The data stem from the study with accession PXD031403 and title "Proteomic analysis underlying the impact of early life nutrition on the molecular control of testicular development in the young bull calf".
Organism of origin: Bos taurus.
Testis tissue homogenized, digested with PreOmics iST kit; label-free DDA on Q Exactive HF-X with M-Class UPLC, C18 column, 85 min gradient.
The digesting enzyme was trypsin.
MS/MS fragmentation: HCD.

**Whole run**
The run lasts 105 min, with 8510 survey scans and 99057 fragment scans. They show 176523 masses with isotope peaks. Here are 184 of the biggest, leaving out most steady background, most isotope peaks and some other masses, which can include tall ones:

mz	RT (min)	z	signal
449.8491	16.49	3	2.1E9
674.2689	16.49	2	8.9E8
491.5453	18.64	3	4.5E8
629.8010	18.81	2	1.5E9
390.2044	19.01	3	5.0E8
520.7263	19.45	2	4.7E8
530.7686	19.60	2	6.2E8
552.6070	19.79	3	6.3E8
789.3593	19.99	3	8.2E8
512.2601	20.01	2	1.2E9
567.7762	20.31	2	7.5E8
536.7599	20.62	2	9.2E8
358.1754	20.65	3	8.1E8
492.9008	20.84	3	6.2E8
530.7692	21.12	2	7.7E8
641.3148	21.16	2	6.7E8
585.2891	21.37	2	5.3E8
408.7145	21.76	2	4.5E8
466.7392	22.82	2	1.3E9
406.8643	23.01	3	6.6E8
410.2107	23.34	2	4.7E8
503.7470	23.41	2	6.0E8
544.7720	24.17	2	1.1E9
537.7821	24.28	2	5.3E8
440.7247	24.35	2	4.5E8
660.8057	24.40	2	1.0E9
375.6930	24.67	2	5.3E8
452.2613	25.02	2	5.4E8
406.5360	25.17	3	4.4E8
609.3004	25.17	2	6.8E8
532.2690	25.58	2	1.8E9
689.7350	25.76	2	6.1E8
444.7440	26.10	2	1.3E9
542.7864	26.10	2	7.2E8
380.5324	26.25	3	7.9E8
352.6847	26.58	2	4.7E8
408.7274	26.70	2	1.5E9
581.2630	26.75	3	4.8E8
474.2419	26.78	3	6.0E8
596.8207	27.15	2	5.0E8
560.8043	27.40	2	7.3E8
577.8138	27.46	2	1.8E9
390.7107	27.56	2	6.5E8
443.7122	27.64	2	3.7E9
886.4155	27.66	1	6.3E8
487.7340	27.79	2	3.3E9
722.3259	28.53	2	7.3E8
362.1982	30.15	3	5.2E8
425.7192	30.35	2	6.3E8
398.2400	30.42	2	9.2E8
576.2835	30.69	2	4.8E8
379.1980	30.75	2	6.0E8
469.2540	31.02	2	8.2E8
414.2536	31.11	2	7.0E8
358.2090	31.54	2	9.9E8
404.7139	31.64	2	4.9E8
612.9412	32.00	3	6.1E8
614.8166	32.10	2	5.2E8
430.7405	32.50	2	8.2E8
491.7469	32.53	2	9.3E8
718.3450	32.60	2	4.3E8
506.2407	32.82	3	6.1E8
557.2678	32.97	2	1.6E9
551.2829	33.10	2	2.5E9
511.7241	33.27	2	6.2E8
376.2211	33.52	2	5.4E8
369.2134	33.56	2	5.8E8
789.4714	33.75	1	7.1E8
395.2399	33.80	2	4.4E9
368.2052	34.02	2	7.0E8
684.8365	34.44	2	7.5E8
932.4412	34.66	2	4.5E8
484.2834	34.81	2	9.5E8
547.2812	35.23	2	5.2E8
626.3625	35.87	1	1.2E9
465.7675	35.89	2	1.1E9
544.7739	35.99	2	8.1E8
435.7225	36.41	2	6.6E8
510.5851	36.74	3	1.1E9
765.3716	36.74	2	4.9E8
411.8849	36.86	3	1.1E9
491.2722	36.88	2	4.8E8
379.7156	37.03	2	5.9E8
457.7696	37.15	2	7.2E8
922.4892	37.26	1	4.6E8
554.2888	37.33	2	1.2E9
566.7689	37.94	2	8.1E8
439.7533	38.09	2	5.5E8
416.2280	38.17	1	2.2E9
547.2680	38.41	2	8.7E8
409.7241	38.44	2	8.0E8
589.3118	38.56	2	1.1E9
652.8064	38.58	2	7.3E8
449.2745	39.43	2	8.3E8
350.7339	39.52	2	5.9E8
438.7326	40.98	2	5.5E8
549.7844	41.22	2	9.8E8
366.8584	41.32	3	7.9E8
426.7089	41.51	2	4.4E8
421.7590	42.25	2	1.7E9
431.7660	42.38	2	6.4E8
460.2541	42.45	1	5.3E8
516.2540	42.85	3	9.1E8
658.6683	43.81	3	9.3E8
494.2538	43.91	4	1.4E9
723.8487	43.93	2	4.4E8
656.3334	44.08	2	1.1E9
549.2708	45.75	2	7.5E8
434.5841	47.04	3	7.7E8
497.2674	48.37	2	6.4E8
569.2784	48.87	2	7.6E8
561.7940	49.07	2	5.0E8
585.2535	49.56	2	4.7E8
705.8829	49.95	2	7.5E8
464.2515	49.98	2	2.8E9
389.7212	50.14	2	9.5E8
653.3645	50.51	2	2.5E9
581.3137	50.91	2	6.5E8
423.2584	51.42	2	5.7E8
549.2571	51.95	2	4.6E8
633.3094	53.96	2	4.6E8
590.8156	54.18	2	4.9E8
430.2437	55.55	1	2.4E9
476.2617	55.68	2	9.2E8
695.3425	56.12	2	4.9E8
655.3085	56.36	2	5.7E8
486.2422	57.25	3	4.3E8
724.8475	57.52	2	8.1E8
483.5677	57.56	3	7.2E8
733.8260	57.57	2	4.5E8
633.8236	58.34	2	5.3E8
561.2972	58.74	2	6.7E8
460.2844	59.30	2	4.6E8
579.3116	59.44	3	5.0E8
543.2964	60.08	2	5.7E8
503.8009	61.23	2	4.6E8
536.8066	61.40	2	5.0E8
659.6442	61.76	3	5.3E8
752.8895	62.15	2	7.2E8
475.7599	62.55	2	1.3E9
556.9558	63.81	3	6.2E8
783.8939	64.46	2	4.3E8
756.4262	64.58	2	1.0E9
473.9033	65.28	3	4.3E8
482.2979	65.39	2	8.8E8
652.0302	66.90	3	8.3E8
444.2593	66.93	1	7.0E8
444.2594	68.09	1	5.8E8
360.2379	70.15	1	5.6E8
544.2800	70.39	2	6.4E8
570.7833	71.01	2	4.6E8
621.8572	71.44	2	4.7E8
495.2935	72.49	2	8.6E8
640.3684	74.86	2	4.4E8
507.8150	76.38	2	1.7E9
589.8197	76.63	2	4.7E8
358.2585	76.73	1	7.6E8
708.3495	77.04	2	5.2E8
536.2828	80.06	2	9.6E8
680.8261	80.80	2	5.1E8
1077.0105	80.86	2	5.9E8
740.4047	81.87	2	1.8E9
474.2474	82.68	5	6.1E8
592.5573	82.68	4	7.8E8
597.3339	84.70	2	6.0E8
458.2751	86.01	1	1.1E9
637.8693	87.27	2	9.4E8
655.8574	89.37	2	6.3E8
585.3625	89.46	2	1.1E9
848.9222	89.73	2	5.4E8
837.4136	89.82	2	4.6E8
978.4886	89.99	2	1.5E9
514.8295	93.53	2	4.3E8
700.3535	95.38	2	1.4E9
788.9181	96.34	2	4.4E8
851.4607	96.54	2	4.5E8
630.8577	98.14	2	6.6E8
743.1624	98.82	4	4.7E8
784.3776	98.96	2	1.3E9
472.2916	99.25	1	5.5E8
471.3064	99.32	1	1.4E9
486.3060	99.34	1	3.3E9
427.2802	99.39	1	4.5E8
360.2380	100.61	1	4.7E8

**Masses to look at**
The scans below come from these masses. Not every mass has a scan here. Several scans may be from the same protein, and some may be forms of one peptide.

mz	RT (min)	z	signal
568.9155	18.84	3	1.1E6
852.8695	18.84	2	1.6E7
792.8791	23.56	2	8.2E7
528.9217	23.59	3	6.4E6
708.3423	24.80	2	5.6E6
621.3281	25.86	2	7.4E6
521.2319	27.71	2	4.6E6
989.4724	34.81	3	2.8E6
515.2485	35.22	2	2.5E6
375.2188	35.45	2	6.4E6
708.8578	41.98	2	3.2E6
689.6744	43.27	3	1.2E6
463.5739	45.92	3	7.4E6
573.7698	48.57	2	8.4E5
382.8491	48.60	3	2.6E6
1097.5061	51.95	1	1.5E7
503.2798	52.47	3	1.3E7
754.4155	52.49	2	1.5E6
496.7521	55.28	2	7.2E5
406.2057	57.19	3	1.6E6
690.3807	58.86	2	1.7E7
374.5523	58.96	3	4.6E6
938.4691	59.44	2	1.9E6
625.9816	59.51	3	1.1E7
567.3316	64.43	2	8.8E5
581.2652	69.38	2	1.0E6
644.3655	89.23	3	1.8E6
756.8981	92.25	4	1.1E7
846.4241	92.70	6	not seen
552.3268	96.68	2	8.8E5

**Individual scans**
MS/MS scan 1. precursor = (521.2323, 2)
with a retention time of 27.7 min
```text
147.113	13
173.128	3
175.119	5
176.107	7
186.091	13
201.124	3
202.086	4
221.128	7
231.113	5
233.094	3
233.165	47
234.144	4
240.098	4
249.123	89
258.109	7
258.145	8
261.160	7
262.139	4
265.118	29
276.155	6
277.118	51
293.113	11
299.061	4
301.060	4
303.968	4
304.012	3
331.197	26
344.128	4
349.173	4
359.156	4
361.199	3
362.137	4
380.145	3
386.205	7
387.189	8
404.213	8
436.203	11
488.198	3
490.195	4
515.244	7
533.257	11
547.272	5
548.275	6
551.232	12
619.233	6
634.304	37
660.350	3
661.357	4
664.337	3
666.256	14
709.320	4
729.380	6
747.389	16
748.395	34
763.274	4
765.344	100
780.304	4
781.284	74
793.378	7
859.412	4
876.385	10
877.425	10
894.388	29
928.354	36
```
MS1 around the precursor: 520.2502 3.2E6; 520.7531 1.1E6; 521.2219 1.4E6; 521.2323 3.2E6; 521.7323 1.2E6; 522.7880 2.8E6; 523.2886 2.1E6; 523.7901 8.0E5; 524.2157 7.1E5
Fragment ions: y1 at 147.113, internal-MT at 233.094, internal-EQ-H2O at 240.098, a2 at 249.123, internal-EQ at 258.109, y2-H2O at 258.145, y2 at 276.155, b2 at 277.118, internal-EMT-H2O at 344.128, internal-TEQ at 359.156, internal-EMT at 362.137, y3-H2O at 386.205, y3-NH3 at 387.189, y3 at 404.213, internal-TEQE at 488.198, internal-MTEQ at 490.195, y4-H2O at 515.244, y4 at 533.257, y5 at 634.304, y6 at 765.344, y7 at 894.388
Sequences that fit:
1. FEMTEQEK	99%
From: Sarcolemmal membrane-associated protein (SLMAP, E1BMC6)
Another precursor seems to contribute: LFDDDSSDK (2+), giving b2 at 261.160, y2 at 262.139, y3 at 349.173, y4 at 436.203, y5 at 551.232, y6 at 666.256, b7 at 780.304, y7 at 781.284, y8 at 928.354

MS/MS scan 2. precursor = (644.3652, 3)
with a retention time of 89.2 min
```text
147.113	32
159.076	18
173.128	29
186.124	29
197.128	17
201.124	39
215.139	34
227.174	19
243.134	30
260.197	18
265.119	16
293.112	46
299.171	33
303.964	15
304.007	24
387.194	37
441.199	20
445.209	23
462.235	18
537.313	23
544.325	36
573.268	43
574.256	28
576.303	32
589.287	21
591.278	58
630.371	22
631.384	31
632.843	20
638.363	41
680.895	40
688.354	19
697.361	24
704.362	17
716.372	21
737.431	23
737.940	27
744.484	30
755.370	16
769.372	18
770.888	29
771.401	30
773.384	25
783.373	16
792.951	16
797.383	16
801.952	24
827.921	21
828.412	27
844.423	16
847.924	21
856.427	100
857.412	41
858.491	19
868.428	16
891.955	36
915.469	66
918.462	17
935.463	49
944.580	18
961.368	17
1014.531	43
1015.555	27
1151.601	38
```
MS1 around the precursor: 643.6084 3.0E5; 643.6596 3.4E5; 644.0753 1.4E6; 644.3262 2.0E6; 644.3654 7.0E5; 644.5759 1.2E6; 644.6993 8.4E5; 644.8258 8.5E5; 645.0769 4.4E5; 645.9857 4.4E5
Fragment ions: y1 at 147.113, b4-NH3 at 441.199, y11^2 at 630.371, y5 at 631.384, parent-H2O^3 at 638.363, y12^2 at 680.895, y13^2 at 737.431, y6 at 744.484, y14-H2O^2 at 792.951, y14^2 at 801.952, y15^2 at 858.491, y8 at 944.580
Sequences that fit:
1. QSLELTSDLSILQVTRK	99%
From: Sarcolemmal membrane-associated protein (SLMAP, E1BMC6)
Another precursor seems to contribute: QGLYELSAGNFELHVAQGDHFIK (4+), giving y2 at 260.197, b3 at 299.171, b4 at 462.235, y4 at 544.325, b5 at 591.278, y6 at 716.372, y7 at 844.423, y8 at 915.469, y9 at 1014.531

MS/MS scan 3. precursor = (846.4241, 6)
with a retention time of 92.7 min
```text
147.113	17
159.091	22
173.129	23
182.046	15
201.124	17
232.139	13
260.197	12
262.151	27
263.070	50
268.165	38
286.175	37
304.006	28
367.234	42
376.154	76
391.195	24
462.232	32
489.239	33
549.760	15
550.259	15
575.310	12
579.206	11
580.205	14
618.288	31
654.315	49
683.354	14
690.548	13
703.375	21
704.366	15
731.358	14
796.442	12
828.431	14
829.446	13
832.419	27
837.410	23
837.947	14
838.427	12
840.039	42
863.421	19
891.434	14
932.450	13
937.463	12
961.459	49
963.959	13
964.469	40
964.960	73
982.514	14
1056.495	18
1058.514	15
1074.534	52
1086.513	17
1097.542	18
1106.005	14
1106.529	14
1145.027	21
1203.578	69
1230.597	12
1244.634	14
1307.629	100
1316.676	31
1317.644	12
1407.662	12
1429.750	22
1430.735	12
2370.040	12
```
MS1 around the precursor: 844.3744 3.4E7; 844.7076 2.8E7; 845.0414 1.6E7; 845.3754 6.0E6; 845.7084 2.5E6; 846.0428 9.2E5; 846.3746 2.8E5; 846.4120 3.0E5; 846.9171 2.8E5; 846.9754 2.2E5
Fragment ions: -
Sequences that fit: no reliable match

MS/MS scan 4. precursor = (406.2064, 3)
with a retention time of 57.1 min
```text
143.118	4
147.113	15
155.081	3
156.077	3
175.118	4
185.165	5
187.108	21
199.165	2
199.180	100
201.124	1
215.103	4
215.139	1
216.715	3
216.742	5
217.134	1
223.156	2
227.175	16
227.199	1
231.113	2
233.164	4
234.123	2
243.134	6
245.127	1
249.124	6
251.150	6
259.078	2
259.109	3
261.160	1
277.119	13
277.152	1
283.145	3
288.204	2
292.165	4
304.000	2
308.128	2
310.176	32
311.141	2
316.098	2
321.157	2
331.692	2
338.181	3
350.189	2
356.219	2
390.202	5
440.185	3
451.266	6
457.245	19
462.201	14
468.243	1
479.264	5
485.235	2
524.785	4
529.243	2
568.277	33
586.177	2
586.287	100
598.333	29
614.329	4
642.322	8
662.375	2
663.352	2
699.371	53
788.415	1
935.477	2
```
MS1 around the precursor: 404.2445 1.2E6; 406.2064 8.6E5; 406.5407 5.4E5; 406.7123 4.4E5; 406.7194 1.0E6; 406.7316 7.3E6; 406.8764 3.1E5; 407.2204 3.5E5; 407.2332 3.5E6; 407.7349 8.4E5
Fragment ions: y1 at 147.113, y2 at 261.160, y5^2 at 338.181, y7^2 at 468.243, y8^2 at 524.785, y7 at 935.477
Sequences that fit:
1. (pyro)-QGLM(ox)LEERNK	30%
From: Ankyrin repeat domain containing 26 (ANKRD26, A0AAA9S8K0), if the peptide is right

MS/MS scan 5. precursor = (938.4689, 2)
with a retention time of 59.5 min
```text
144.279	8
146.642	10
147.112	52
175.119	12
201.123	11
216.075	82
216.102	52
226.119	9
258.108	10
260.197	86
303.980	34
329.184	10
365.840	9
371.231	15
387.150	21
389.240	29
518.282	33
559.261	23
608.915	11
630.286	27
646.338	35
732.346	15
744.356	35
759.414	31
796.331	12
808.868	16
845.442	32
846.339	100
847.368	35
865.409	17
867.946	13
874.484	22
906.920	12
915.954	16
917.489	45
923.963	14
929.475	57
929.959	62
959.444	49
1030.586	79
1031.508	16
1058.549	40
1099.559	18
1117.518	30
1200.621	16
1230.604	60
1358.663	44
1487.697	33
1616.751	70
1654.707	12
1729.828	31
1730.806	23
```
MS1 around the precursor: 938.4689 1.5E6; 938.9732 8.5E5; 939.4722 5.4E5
Fragment ions: y1 at 147.112, internal-SL at 201.123, internal-QE at 258.108, y2 at 260.197, internal-SLQ at 329.184, y3-H2O at 371.231, internal-QEE at 387.150, y3 at 389.240, y4 at 518.282, b11^2 at 559.261, b6 at 630.286, y5 at 646.338, b14^2 at 744.356, y6 at 759.414, b15^2 at 808.868, b16^2 at 865.409, y8 at 917.489, parent-H2O^2 at 929.475, parent-NH3^2 at 929.959, b9 at 959.444, y9 at 1030.586, b11 at 1117.518, b12 at 1230.604, b13 at 1358.663, b14 at 1487.697, b15 at 1616.751, b16 at 1729.828
Sequences that fit:
1. AASERDTDIASLQEELK	99%
From: Sarcolemmal membrane-associated protein (SLMAP, E1BMC6)

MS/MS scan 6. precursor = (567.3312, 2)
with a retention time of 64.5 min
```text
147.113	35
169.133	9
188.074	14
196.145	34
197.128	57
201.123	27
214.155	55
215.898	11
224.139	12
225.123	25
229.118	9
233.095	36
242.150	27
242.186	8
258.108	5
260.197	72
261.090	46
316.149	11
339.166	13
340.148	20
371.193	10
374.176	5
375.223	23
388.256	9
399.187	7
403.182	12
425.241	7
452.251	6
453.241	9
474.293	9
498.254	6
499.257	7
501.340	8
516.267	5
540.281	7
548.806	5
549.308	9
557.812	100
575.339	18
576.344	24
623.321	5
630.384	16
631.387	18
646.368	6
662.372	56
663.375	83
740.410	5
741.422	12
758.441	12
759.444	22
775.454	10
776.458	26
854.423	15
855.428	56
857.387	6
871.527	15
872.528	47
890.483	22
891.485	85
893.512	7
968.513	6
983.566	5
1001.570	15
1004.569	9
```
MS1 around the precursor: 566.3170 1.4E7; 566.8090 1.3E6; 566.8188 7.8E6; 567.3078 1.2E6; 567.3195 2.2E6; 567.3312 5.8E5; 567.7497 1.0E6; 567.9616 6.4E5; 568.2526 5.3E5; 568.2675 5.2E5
Fragment ions: y1 at 147.113, a2 at 214.155, b2-H2O at 224.139, b2-NH3 at 225.123, b2 at 242.150, b3 at 371.193
Sequences that fit:
1. LQELYLQVK	45%
2. KLDQTIMRK selected as M+1	5%
From: Chromosome X CXorf38 homolog (CXHXorf38, G3X6Y2), if the peptide is right

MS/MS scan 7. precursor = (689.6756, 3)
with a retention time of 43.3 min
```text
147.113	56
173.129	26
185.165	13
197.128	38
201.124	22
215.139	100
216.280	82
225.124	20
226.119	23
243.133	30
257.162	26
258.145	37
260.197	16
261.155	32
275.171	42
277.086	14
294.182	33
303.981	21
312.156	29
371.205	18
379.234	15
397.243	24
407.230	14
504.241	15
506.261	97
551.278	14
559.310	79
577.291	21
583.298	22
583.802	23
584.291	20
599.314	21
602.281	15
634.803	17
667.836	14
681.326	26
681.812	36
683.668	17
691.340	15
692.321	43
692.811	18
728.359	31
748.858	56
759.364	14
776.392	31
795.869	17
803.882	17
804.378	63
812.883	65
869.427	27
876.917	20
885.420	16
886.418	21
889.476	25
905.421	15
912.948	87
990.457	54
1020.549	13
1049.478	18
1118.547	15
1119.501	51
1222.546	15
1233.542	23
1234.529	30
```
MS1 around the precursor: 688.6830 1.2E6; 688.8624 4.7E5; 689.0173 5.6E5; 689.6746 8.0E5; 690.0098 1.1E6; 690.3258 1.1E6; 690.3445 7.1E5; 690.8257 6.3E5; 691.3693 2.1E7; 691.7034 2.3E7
Fragment ions: y1 at 147.113, a2 at 215.139, b2-H2O at 225.124, b2 at 243.133, y2-H2O at 257.162, y2-NH3 at 258.145, y2 at 275.171, b3-H2O at 312.156, y4 at 504.241, y9^2 at 577.291, y10^2 at 634.803, parent-H2O^3 at 683.668, y11^2 at 692.321, y12^2 at 748.858, y13-H2O^2 at 803.882, y13-NH3^2 at 804.378, y13^2 at 812.883, y14^2 at 869.427, y15^2 at 912.948
Sequences that fit:
1. ELSIQIDDERQHVNDQK	99%
From: Cingulin (CGN, F1MYN2)
Another precursor seems to contribute: RVDIDEFDENK (2+), giving y2 at 261.155, b3 at 371.205, b5 at 599.314, b6 at 728.359, b8 at 990.457, b9 at 1119.501, b10 at 1233.542

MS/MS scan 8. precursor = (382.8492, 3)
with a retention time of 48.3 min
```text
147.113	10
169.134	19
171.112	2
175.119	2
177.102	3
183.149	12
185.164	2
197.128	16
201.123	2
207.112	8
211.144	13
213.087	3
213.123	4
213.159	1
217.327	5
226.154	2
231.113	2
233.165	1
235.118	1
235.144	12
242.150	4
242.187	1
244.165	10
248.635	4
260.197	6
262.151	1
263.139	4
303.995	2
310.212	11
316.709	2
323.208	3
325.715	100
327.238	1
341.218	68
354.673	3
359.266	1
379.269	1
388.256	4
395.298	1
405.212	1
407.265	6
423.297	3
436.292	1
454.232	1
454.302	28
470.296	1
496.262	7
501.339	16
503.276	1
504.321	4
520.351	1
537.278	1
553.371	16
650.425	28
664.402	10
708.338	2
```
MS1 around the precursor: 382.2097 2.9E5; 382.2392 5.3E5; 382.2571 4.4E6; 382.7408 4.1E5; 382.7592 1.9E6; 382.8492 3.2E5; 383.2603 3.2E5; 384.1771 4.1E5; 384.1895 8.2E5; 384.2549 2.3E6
Fragment ions: y1 at 175.119, a2 at 207.112, y4^2 at 248.635, y2 at 262.151, y6^2 at 354.673, y4 at 496.262, y6 at 708.338
Sequences that fit:
1. SFGFPDPHSR	90%
From: Hyaluronan and proteoglycan link protein 3 (HAPLN3, A5PK97)
Another precursor seems to contribute: LPVLPPK (2+), giving y1 at 147.113, b2 at 211.144, y2 at 244.165, b3 at 310.212, y3 at 341.218, b4 at 423.297, y4 at 454.302, b5 at 520.351, y5 at 553.371, y6 at 650.425

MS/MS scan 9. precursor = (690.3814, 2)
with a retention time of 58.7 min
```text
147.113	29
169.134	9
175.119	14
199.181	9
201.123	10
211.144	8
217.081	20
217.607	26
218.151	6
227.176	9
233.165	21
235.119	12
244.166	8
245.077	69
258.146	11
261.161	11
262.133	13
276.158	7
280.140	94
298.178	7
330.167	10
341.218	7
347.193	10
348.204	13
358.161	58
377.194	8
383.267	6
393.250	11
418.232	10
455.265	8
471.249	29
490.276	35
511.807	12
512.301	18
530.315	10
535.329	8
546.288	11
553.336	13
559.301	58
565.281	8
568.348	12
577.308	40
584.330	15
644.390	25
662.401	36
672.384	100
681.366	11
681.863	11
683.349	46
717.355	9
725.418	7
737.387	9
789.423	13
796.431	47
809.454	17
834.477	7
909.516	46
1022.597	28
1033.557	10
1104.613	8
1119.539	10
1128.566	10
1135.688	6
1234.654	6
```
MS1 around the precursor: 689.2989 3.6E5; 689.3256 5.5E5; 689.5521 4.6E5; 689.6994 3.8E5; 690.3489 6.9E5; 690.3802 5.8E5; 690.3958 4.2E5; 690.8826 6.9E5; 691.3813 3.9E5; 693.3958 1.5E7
Fragment ions: y1 at 147.113, internal-IL-CO at 199.181, a2 at 217.081, internal-IL at 227.176, b2 at 245.077, y2-H2O at 258.146, y2 at 276.158, a3 at 330.167, y3 at 347.193, b3 at 358.161, y4 at 418.232, y8^2 at 455.265, b4 at 471.249, y9^2 at 511.807, y5 at 546.288, y10^2 at 568.348, b5 at 584.330, parent-H2O^2 at 681.366, parent-NH3^2 at 681.863, y6 at 683.349, y7 at 796.431, b7 at 834.477, y8 at 909.516, y9 at 1022.597, b9 at 1033.557, b10 at 1104.613, y10 at 1135.688
Sequences that fit:
1. DEILLLHQAAEK	99%
From: Sarcolemmal membrane-associated protein (SLMAP, E1BMC6)

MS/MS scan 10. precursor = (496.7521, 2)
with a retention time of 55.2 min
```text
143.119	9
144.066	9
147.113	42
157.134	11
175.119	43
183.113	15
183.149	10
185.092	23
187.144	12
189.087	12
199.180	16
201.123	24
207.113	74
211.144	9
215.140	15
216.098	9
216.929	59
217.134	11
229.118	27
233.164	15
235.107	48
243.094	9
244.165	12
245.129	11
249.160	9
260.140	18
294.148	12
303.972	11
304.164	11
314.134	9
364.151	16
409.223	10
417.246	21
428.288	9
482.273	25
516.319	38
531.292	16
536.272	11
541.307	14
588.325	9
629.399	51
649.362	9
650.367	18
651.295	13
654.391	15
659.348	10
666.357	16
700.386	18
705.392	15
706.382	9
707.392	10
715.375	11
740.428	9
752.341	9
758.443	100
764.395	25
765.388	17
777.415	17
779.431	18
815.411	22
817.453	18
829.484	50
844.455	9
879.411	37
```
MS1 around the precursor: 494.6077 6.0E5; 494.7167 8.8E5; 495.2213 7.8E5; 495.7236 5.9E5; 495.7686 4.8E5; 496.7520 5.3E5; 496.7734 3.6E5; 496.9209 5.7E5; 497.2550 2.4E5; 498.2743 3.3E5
Fragment ions: y1 at 147.113, a2 at 201.123, b2 at 229.118, y2 at 294.148, y4 at 536.272, y5 at 651.295, y6-CH4SO at 700.386, y6 at 764.395, y7-CH4SO at 815.411, y7 at 879.411
Sequences that fit:
1. IDLDELM(ox)K	90%
From: ARB2 cotranscriptional regulator A (ARB2A, A0A3Q1NM09)
Another precursor seems to contribute: YAELVLER (2+), giving y1 at 175.119, b2 at 235.107, y2 at 304.164, b3 at 364.151, y3 at 417.246, y5 at 629.399, y6 at 758.443

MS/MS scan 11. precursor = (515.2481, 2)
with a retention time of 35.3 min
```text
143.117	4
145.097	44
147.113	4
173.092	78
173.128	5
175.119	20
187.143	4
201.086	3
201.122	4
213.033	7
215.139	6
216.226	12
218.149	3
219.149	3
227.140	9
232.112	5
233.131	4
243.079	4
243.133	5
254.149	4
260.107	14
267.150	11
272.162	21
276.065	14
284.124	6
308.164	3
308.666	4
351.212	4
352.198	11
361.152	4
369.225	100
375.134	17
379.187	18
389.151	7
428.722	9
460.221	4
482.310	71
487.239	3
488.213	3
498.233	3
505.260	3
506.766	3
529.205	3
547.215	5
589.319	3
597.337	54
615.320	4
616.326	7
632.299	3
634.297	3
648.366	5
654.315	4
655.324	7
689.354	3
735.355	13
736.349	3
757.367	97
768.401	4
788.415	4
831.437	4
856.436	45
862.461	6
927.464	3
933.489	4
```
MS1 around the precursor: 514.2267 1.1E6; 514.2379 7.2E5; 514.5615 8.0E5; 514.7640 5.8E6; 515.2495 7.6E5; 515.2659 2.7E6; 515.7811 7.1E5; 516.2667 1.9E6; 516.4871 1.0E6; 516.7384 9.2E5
Fragment ions: y1 at 147.113, y2-NH3 at 201.122, y2 at 218.149, a2 at 267.150, y5 at 505.260, y6 at 634.297, y7 at 735.355
Sequences that fit:
1. FFTEASEAK	90%
From: ARB2 cotranscriptional regulator A (ARB2A, A0A3Q1NM09)
Another precursor seems to contribute: TAVC(cam)DIPPR (2+), giving b2 at 173.092, y1 at 175.119, b3 at 272.162, y3 at 369.225, y4 at 482.310, b5 at 547.215, y5 at 597.337, y6 at 757.367, y7 at 856.436, y8 at 927.464

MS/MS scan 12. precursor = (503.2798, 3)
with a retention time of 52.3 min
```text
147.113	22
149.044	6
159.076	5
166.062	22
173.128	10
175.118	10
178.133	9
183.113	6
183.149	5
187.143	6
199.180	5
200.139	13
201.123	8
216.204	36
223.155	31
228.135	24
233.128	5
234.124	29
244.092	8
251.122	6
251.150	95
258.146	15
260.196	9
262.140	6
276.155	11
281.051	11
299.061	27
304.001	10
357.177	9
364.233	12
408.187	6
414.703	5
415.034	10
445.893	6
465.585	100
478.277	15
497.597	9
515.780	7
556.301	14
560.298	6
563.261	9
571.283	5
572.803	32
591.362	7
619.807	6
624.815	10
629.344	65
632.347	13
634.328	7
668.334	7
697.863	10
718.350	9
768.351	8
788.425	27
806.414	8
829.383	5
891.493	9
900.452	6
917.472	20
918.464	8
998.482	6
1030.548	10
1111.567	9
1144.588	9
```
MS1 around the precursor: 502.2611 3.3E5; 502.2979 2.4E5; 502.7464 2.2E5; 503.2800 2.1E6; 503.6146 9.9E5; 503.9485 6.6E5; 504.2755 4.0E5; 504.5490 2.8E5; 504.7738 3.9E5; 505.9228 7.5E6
Fragment ions: y1 at 147.113, internal-IN-CO at 200.139, a2 at 223.155, internal-IN at 228.135, internal-EN at 244.092, b2 at 251.150, y2-H2O at 258.146, y2 at 276.155, internal-NIE at 357.177, b3 at 364.233, y11^3 at 465.585, b4 at 478.277, parent-NH3^3 at 497.597, y8^2 at 515.780, y9^2 at 572.803, b5 at 591.362, y10^2 at 629.344, y11^2 at 697.863, y6 at 788.425, y7-NH3 at 900.452, y7 at 917.472, y8 at 1030.548, y9 at 1144.588
Sequences that fit:
1. LHINIENLREEK	99%
From: Sarcolemmal membrane-associated protein (SLMAP, E1BMC6)

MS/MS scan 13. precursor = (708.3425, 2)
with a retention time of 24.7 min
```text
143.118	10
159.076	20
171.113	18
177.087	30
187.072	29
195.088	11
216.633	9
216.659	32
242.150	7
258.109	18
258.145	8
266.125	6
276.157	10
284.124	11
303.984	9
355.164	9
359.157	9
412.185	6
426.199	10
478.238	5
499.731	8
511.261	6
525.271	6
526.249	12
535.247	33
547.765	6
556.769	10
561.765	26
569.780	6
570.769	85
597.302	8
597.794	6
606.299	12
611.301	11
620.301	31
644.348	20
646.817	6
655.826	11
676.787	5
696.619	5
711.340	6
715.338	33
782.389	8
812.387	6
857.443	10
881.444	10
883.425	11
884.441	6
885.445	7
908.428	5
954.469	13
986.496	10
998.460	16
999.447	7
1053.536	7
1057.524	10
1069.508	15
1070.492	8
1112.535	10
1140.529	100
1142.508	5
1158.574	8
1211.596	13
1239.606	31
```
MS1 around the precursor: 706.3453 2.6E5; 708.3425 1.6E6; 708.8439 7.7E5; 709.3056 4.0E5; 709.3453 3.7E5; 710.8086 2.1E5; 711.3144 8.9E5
Fragment ions: internal-AV-CO at 143.118, a2 at 159.076, internal-AV at 171.113, y2 at 177.087, b2 at 187.072, internal-AAV at 242.150, b3 at 258.109, y3-H2O at 258.145, y3 at 276.157, internal-PGE at 284.124, internal-PGEA at 355.164, b4 at 359.157, b5-H2O at 412.185, b9-H2O^2 at 426.199, b10^2 at 499.731, internal-PGEAAV at 525.271, b11-H2O^2 at 526.249, b11^2 at 535.247, b12-H2O^2 at 561.765, b12^2 at 570.769, y13-H2O^2 at 606.299, b13-H2O^2 at 611.301, b13^2 at 620.301, b14-H2O^2 at 646.817, b14^2 at 655.826, b7 at 715.338, b8 at 812.387, y9 at 857.443, y10 at 986.496, b10 at 998.460, y11 at 1057.524, b11 at 1069.508, a12 at 1112.535, b12 at 1140.529, y12 at 1158.574, y13-H2O at 1211.596, b13 at 1239.606
Sequences that fit:
1. GEATAERPGEAAVAS	99%
From: Myristoylated alanine-rich C-kinase substrate (MARCKS, P12624)

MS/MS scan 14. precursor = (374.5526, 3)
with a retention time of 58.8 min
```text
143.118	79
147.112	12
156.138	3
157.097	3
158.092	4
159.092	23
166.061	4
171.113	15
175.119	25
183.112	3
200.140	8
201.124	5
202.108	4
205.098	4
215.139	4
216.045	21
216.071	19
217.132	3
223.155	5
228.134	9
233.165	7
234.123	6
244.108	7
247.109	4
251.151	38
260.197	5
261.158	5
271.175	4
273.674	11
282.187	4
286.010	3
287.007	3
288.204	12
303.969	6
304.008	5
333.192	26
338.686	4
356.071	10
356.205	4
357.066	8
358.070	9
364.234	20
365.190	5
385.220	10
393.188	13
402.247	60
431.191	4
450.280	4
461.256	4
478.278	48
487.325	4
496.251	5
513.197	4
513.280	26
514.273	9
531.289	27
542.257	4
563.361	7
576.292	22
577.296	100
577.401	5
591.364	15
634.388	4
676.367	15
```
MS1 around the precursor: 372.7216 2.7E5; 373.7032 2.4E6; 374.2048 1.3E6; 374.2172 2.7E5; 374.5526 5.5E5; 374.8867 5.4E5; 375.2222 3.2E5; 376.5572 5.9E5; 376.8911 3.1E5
Relative to scan 12, this peptide measures about 386.18 Da lighter. Recurring here: scan 12's b2, b3, b4 and b5. Shifted by that mass: that scan's y6 to 402.247 (y3 here), y7 to 531.289 (y4 here).
Fragment ions: y1-NH3 at 158.092, y1 at 175.119, a2 at 223.155, b2 at 251.151, y2-NH3 at 271.175, y2 at 288.204, b3 at 364.234, y3-NH3 at 385.220, y3 at 402.247, a4 at 450.280, b4-NH3 at 461.256, b4 at 478.278, y4-H2O at 513.280, y4 at 531.289, b5 at 591.364
Sequences that fit:
1. LHINIENLR	99%
From: Sarcolemmal membrane-associated protein (SLMAP, E1BMC6)

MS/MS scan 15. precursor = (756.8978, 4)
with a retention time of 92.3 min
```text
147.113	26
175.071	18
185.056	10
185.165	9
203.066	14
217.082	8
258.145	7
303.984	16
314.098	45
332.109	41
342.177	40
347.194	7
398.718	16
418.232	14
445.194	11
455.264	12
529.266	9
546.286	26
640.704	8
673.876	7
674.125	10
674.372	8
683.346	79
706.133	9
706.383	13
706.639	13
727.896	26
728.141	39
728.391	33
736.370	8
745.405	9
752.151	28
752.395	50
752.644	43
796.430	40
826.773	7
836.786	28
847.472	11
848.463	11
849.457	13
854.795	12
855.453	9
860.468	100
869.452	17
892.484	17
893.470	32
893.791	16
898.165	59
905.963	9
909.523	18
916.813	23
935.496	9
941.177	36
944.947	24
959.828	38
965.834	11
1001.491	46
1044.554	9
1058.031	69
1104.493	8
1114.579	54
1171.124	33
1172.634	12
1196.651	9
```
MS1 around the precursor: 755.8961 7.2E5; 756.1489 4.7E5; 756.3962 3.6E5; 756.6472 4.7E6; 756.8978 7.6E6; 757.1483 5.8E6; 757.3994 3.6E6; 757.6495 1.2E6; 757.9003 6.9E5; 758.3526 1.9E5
Fragment ions: y1 at 147.113, a2 at 175.071, b2-H2O at 185.056, b2 at 203.066, internal-SE at 217.082, y2-H2O at 258.145, b3-H2O at 314.098, b3 at 332.109, y6^2 at 342.177, y3 at 347.194, y7^2 at 398.718, y4 at 418.232, b4 at 445.194, y8^2 at 455.264, y5-NH3 at 529.266, y5 at 546.286, y17^3 at 640.704, y24^4 at 673.876, y24^4+i at 674.125, y24^4+2i at 674.372, y6 at 683.346, y25^4 at 706.133, y25^4+i at 706.383, y25^4+2i at 706.639, y26^4 at 727.896, y26^4+i at 728.141, y26^4+2i at 728.391, parent-H2O^4 at 752.151, parent-NH3^4 at 752.395, parent-NH3^4+i at 752.644, y7 at 796.430, b22^3 at 826.773, y22^3 at 836.786, y15^2 at 847.472, y23^3 at 860.468, b23^3 at 869.452, y8-NH3 at 892.484, y24^3 at 898.165, y8 at 909.523, b25^3 at 916.813, y25^3 at 941.177, b17^2 at 944.947, b26^3 at 959.828, b18^2 at 1001.491, b19^2 at 1058.031, b10 at 1104.493, b20^2 at 1114.579, b21^2 at 1171.124
Sequences that fit:
1. DSEIASTRDELLSARDEILLLHQAAEK selected as M+1	99%
From: Sarcolemmal membrane-associated protein (SLMAP, E1BMC6)

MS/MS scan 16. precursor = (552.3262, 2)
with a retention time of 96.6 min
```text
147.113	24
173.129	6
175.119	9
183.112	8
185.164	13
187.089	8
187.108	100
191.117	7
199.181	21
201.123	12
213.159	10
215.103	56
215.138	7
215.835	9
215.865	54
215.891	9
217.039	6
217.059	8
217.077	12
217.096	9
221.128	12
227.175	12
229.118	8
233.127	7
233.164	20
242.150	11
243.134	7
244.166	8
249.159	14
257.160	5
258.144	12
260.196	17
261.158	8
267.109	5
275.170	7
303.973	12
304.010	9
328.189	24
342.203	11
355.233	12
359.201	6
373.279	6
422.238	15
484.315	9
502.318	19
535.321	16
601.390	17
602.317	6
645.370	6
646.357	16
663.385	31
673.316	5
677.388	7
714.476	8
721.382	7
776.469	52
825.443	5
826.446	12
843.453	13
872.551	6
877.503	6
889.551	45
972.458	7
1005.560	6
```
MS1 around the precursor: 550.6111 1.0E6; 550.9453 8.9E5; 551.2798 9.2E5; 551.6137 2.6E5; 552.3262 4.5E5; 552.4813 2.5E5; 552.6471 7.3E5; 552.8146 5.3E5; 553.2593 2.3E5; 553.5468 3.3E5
Fragment ions: y1 at 147.113, internal-VL-CO at 185.164, a2 at 187.108, internal-LL-CO at 199.181, internal-VL at 213.159, b2 at 215.103, internal-LL at 227.175, internal-LF-CO at 233.164, internal-LQ at 242.150, y2-H2O at 257.160, y2-NH3 at 258.144, internal-LF at 261.158, y2 at 275.170, b3 at 328.189, internal-LLQ at 355.233, y3 at 422.238, y4 at 535.321, y5-NH3 at 646.357, y5 at 663.385, y6 at 776.469, y7 at 889.551
Sequences that fit:
1. DVLLQLFQK	99%
From: DnaJ homolog subfamily C member 17 (DNAJC17, Q2KI83)

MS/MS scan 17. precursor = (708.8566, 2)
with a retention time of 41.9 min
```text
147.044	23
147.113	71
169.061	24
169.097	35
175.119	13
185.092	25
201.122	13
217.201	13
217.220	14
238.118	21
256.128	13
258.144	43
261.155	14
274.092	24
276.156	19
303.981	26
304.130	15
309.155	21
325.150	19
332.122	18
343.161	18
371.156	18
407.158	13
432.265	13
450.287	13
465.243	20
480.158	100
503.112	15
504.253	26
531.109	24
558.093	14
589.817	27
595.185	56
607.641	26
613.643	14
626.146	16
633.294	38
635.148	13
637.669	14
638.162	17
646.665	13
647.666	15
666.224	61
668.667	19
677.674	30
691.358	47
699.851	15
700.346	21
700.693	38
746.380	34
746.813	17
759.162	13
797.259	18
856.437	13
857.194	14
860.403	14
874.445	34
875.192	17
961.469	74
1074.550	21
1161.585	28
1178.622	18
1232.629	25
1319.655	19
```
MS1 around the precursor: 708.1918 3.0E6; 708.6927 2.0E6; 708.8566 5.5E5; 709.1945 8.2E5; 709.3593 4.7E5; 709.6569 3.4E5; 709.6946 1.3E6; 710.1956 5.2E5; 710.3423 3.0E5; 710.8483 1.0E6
Fragment ions: y1 at 175.119, b2 at 185.092, b3-H2O at 238.118, b3 at 256.128, b4-H2O at 325.150, b4 at 343.161, y4 at 504.253, y5 at 633.294, parent-H2O^2 at 699.851, parent-NH3^2 at 700.346, y6 at 746.380, y7 at 874.445, y8 at 961.469, y9 at 1074.550, y10 at 1161.585, y11 at 1232.629, y12 at 1319.655
Sequences that fit:
1. PSASLSQLESQNR	99%
From: Cingulin (CGN, F1MYN2)

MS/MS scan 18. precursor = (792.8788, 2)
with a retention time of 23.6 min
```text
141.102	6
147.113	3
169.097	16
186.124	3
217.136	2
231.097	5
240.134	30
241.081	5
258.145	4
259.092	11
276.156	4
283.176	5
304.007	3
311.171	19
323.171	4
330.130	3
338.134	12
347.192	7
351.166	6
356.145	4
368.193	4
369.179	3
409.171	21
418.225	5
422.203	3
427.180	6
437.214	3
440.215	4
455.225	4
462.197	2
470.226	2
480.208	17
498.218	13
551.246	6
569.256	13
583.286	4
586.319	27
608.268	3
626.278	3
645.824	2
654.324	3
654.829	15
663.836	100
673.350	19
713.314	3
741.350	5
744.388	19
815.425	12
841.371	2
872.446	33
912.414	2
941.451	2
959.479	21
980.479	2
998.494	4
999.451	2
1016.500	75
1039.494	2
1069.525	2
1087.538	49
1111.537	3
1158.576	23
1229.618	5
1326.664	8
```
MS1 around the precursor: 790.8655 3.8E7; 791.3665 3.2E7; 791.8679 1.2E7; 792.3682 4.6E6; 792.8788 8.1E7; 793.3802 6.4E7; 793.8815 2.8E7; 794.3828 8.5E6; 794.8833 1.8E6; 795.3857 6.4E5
Fragment ions: internal-PA-CO at 141.102, y1 at 147.113, internal-PA at 169.097, a2 at 231.097, internal-PAA at 240.134, b2-H2O at 241.081, y2-H2O at 258.145, b2 at 259.092, y2 at 276.156, internal-PAAA at 311.171, b3-H2O at 338.134, y3 at 347.192, b3 at 356.145, internal-PAAAG at 368.193, internal-EPAA at 369.179, b4-H2O at 409.171, b4 at 427.180, internal-PAAAE at 440.215, internal-PAAAGS at 455.225, a5 at 470.226, b5-H2O at 480.208, b5 at 498.218, b6-H2O at 551.246, b6 at 569.256, y6 at 586.319, b7-H2O at 608.268, b7 at 626.278, y16-H2O^2 at 654.829, y16^2 at 663.836, y7 at 673.350, b8 at 713.314, y8 at 744.388, y9 at 815.425, b10 at 841.371, y10 at 872.446, b11 at 912.414, y11 at 959.479, y12-H2O at 998.494, y12 at 1016.500, y13-H2O at 1069.525, y13 at 1087.538, y14 at 1158.576, y15 at 1229.618, y16 at 1326.664
Sequences that fit:
1. EEPAAAGSGAASPAAAEK	99%
From: Myristoylated alanine-rich C-kinase substrate (MARCKS, P12624)

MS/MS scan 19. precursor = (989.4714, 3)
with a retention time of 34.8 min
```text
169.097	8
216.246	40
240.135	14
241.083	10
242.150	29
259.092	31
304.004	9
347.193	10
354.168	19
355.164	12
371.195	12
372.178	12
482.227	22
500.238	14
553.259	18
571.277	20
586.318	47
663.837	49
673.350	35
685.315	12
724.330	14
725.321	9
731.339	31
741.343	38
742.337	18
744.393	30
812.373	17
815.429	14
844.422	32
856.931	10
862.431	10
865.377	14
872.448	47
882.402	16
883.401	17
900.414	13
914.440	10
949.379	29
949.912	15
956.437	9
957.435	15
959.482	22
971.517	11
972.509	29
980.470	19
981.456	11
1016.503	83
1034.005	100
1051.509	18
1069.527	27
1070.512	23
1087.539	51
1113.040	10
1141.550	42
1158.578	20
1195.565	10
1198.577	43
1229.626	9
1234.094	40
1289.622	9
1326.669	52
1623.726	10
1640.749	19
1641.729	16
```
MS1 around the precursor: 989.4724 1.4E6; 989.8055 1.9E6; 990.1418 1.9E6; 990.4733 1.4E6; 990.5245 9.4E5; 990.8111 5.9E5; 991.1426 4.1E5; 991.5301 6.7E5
Relative to scan 18, this peptide measures about 1381.65 Da heavier. The peaks in common include scan 18's y10, y11, y12, y13, y14, y15, y16 and y16^2.
Fragment ions: internal-AP at 169.097, internal-APA at 240.135, b2-H2O at 241.083, internal-LQ at 242.150, b2 at 259.092, y3 at 347.193, b3-H2O at 354.168, internal-PAAD at 355.164, internal-ELQ at 371.195, b3 at 372.178, b4-H2O at 482.227, b4 at 500.238, b5-H2O at 553.259, b5 at 571.277, y6 at 586.318, y16^2 at 663.837, y7 at 673.350, b6 at 685.315, b7-H2O at 724.330, b7-NH3 at 725.321, b7 at 742.337, y8 at 744.393, b16-NH3^2 at 812.373, y9 at 815.429, y19^2 at 856.931, y10 at 872.448, b9-H2O at 882.402, b9-H2O+i at 883.401, b9 at 900.414, y20^2 at 914.440, y11 at 959.482, y12 at 1016.503, y23^2 at 1034.005, y24^2 at 1069.527, y13-NH3 at 1070.512, y13 at 1087.539, y25^2 at 1113.040, y26^2 at 1141.550, y14 at 1158.578, y27^2 at 1198.577, y15 at 1229.626, y28^2 at 1234.094, y29-NH3^2 at 1289.622, y16 at 1326.669, b16-NH3 at 1623.726, b16 at 1640.749
Sequences that fit:
1. EELQANGSAPAADKEEPAAAGSGAASPAAAEK	99%
From: Myristoylated alanine-rich C-kinase substrate (MARCKS, P12624)

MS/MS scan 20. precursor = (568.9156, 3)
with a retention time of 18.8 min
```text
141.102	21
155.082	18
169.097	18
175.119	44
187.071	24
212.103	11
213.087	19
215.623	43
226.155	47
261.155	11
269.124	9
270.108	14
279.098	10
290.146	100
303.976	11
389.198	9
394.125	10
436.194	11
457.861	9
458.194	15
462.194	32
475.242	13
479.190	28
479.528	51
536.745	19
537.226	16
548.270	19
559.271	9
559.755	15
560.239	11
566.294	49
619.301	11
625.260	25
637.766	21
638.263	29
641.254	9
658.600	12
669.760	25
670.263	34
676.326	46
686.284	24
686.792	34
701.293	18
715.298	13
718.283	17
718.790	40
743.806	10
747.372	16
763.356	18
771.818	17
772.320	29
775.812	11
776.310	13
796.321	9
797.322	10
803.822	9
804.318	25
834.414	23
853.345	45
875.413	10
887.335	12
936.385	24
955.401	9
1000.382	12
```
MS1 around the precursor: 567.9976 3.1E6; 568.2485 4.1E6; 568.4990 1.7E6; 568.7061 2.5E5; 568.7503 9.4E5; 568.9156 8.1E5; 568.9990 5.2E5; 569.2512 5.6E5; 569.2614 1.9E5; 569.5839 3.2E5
Fragment ions: y3 at 261.155, y6 at 548.270, y7 at 619.301, y8 at 676.326, y9 at 747.372, y11 at 875.413, b10 at 887.335
Sequences that fit:
1. EAGEGGEAEGAAGASAEGGK	90%
From: Myristoylated alanine-rich C-kinase substrate (MARCKS, P12624)

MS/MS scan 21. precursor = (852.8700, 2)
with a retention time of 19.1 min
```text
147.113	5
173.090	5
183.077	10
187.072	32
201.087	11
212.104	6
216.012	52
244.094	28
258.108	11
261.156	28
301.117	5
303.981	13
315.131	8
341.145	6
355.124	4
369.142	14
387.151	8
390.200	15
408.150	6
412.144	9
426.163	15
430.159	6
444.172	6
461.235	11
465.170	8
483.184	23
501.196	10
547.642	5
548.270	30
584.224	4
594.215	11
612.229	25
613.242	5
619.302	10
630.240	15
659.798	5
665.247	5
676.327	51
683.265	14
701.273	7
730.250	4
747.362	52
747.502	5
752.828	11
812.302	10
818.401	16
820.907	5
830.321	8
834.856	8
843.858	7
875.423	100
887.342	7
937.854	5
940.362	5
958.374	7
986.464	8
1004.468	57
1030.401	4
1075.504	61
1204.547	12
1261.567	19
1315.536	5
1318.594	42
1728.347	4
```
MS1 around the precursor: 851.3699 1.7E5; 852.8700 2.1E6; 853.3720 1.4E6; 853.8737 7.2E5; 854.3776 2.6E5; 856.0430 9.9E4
Same neutral mass as scan 20, in a different charge state and at about the same time. Shared peaks include that scan's b10, y3, y6, y7, y8, y9 and y11.
Fragment ions: y1 at 147.113, a2 at 173.090, b2-H2O at 183.077, internal-GE at 187.072, b2 at 201.087, internal-GEG at 244.094, b3 at 258.108, y3 at 261.156, internal-GEGG at 301.117, internal-AGEG at 315.131, b4-H2O at 369.142, b4 at 387.151, y4 at 390.200, b5-H2O at 426.163, b5 at 444.172, y5 at 461.235, b6-H2O at 483.184, b6 at 501.196, y6 at 548.270, b7-H2O at 612.229, y7 at 619.302, b7 at 630.240, y16^2 at 659.798, y8 at 676.327, b8-H2O at 683.265, b8 at 701.273, y9 at 747.362, y18^2 at 752.828, b9-H2O at 812.302, y10 at 818.401, b9 at 830.321, parent-H2O^2 at 843.858, y11 at 875.423, b10 at 887.342, b11-H2O at 940.362, b11 at 958.374, y12-H2O at 986.464, y12 at 1004.468, y13 at 1075.504, y14 at 1204.547, y15 at 1261.567, b16 at 1315.536, y16 at 1318.594
Sequences that fit:
1. EAGEGGEAEGAAGASAEGGK	99%
From: Myristoylated alanine-rich C-kinase substrate (MARCKS, P12624)

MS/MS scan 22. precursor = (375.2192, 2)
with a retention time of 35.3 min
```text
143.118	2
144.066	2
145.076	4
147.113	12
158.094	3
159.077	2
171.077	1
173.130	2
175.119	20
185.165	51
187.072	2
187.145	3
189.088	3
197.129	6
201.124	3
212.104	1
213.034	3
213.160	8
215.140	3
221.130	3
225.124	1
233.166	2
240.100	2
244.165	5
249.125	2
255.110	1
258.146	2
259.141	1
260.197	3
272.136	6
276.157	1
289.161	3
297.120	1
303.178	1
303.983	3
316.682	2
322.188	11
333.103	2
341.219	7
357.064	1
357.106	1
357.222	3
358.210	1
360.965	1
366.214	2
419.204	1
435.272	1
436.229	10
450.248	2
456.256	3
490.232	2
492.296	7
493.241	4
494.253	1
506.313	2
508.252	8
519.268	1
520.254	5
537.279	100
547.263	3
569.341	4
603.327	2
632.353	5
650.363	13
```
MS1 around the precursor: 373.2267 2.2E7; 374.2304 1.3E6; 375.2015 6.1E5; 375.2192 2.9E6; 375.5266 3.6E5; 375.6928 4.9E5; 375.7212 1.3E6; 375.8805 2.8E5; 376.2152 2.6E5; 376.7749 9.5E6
Fragment ions: y1-NH3 at 158.094, internal-SA at 159.077, internal-IS-CO at 173.130, y1 at 175.119, a2 at 185.165, internal-IS at 201.124, b2 at 213.160, y6-H2O^2 at 316.682, y2 at 322.188, parent-H2O^2 at 366.214, y4 at 450.248, y5-H2O at 519.268, y5-NH3 at 520.254, y5 at 537.279, y6-H2O at 632.353, y6 at 650.363
Sequences that fit:
1. VISAGFR	95%
From: Transmembrane protein 156 (TMEM156, A0AAA9TRG0)

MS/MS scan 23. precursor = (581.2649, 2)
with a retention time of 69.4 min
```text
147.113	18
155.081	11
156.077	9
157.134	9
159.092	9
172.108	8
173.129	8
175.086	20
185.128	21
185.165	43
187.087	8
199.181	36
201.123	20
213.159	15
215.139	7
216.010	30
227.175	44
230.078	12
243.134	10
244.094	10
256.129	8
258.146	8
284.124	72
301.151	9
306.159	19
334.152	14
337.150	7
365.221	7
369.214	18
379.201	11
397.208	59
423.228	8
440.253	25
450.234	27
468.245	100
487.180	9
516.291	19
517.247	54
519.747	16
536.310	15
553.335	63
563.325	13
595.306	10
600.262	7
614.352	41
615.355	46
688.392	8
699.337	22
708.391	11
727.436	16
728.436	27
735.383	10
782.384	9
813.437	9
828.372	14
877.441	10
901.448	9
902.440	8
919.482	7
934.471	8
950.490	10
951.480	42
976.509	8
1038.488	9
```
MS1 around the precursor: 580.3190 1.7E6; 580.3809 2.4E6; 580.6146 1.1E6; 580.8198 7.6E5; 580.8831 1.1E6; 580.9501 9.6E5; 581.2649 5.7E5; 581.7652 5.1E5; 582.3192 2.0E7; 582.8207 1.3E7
Fragment ions: y1 at 156.077, Imm-W at 159.092, y4^2 at 244.094, a2 at 306.159, b2 at 334.152, y4 at 487.180, y5 at 600.262, y6 at 699.337, y7 at 828.372
Sequences that fit:
1. FWEVISDEH	70%
From: Tubulin beta-5 chain (TUBB5, Q2KJD0) (or a close relative), if the peptide is right

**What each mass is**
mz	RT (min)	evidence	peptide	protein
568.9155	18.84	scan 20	EAGEGGEAEGAAGASAEGGK	MARCKS
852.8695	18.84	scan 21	EAGEGGEAEGAAGASAEGGK	MARCKS
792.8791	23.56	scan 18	EEPAAAGSGAASPAAAEK	MARCKS
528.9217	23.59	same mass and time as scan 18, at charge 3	EEPAAAGSGAASPAAAEK	MARCKS
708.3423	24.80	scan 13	GEATAERPGEAAVAS	MARCKS
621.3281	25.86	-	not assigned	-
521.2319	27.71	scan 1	FEMTEQEK	SLMAP
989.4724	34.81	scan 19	EELQANGSAPAADKEEPAAAGSGAASPAAAEK	MARCKS
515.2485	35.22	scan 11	FFTEASEAK	ARB2A
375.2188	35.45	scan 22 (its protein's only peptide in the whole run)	VISAGFR	TMEM156 (rests on one peptide)
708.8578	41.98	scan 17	PSASLSQLESQNR	CGN
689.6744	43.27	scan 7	ELSIQIDDERQHVNDQK	CGN
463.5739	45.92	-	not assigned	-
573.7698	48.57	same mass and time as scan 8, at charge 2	SFGFPDPHSR	HAPLN3
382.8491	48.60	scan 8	SFGFPDPHSR	HAPLN3
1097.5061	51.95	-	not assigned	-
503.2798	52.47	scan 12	LHINIENLREEK	SLMAP
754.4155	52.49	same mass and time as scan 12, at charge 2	LHINIENLREEK	SLMAP
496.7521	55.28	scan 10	IDLDELM(ox)K	ARB2A
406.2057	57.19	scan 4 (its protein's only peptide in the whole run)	(pyro)-QGLM(ox)LEERNK (only a guess)	ANKRD26, if the peptide is right (rests on one peptide)
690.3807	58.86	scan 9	DEILLLHQAAEK	SLMAP
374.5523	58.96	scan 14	LHINIENLR	SLMAP
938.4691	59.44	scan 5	AASERDTDIASLQEELK	SLMAP
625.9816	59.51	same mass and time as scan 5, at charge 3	AASERDTDIASLQEELK	SLMAP
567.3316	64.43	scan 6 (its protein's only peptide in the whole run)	LQELYLQVK (only a guess)	CXHXorf38, if the peptide is right (rests on one peptide)
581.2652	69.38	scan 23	FWEVISDEH (uncertain)	TUBB5 (or a close relative), if the peptide is right
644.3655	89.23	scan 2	QSLELTSDLSILQVTRK	SLMAP
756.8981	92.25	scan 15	DSEIASTRDELLSARDEILLLHQAAEK selected as M+1	SLMAP
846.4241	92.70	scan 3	not assigned	-
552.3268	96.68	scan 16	DVLLQLFQK	DNAJC17

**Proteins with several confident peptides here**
- Scans 1, 2, 5, 9, 12, 14 and 15: 7 peptides of Sarcolemmal membrane-associated protein (SLMAP, E1BMC6). These scans cover residues 572-627, 717-733 and 785-792 of its 842 residues.
- Scans 7 and 17: 2 peptides of Cingulin (CGN, F1MYN2). These scans cover residues 1049-1061 and 1090-1106 of its 1209 residues.
- Scans 10 and 11: 2 peptides of ARB2 cotranscriptional regulator A (ARB2A, A0A3Q1NM09). These scans cover residues 41-48 and 388-396 of its 416 residues.
- Scans 13, 18, 19, 20 and 21: 4 peptides of Myristoylated alanine-rich C-kinase substrate (MARCKS, P12624). These scans cover residues 12-26, 56-87 and 176-195 of its 333 residues.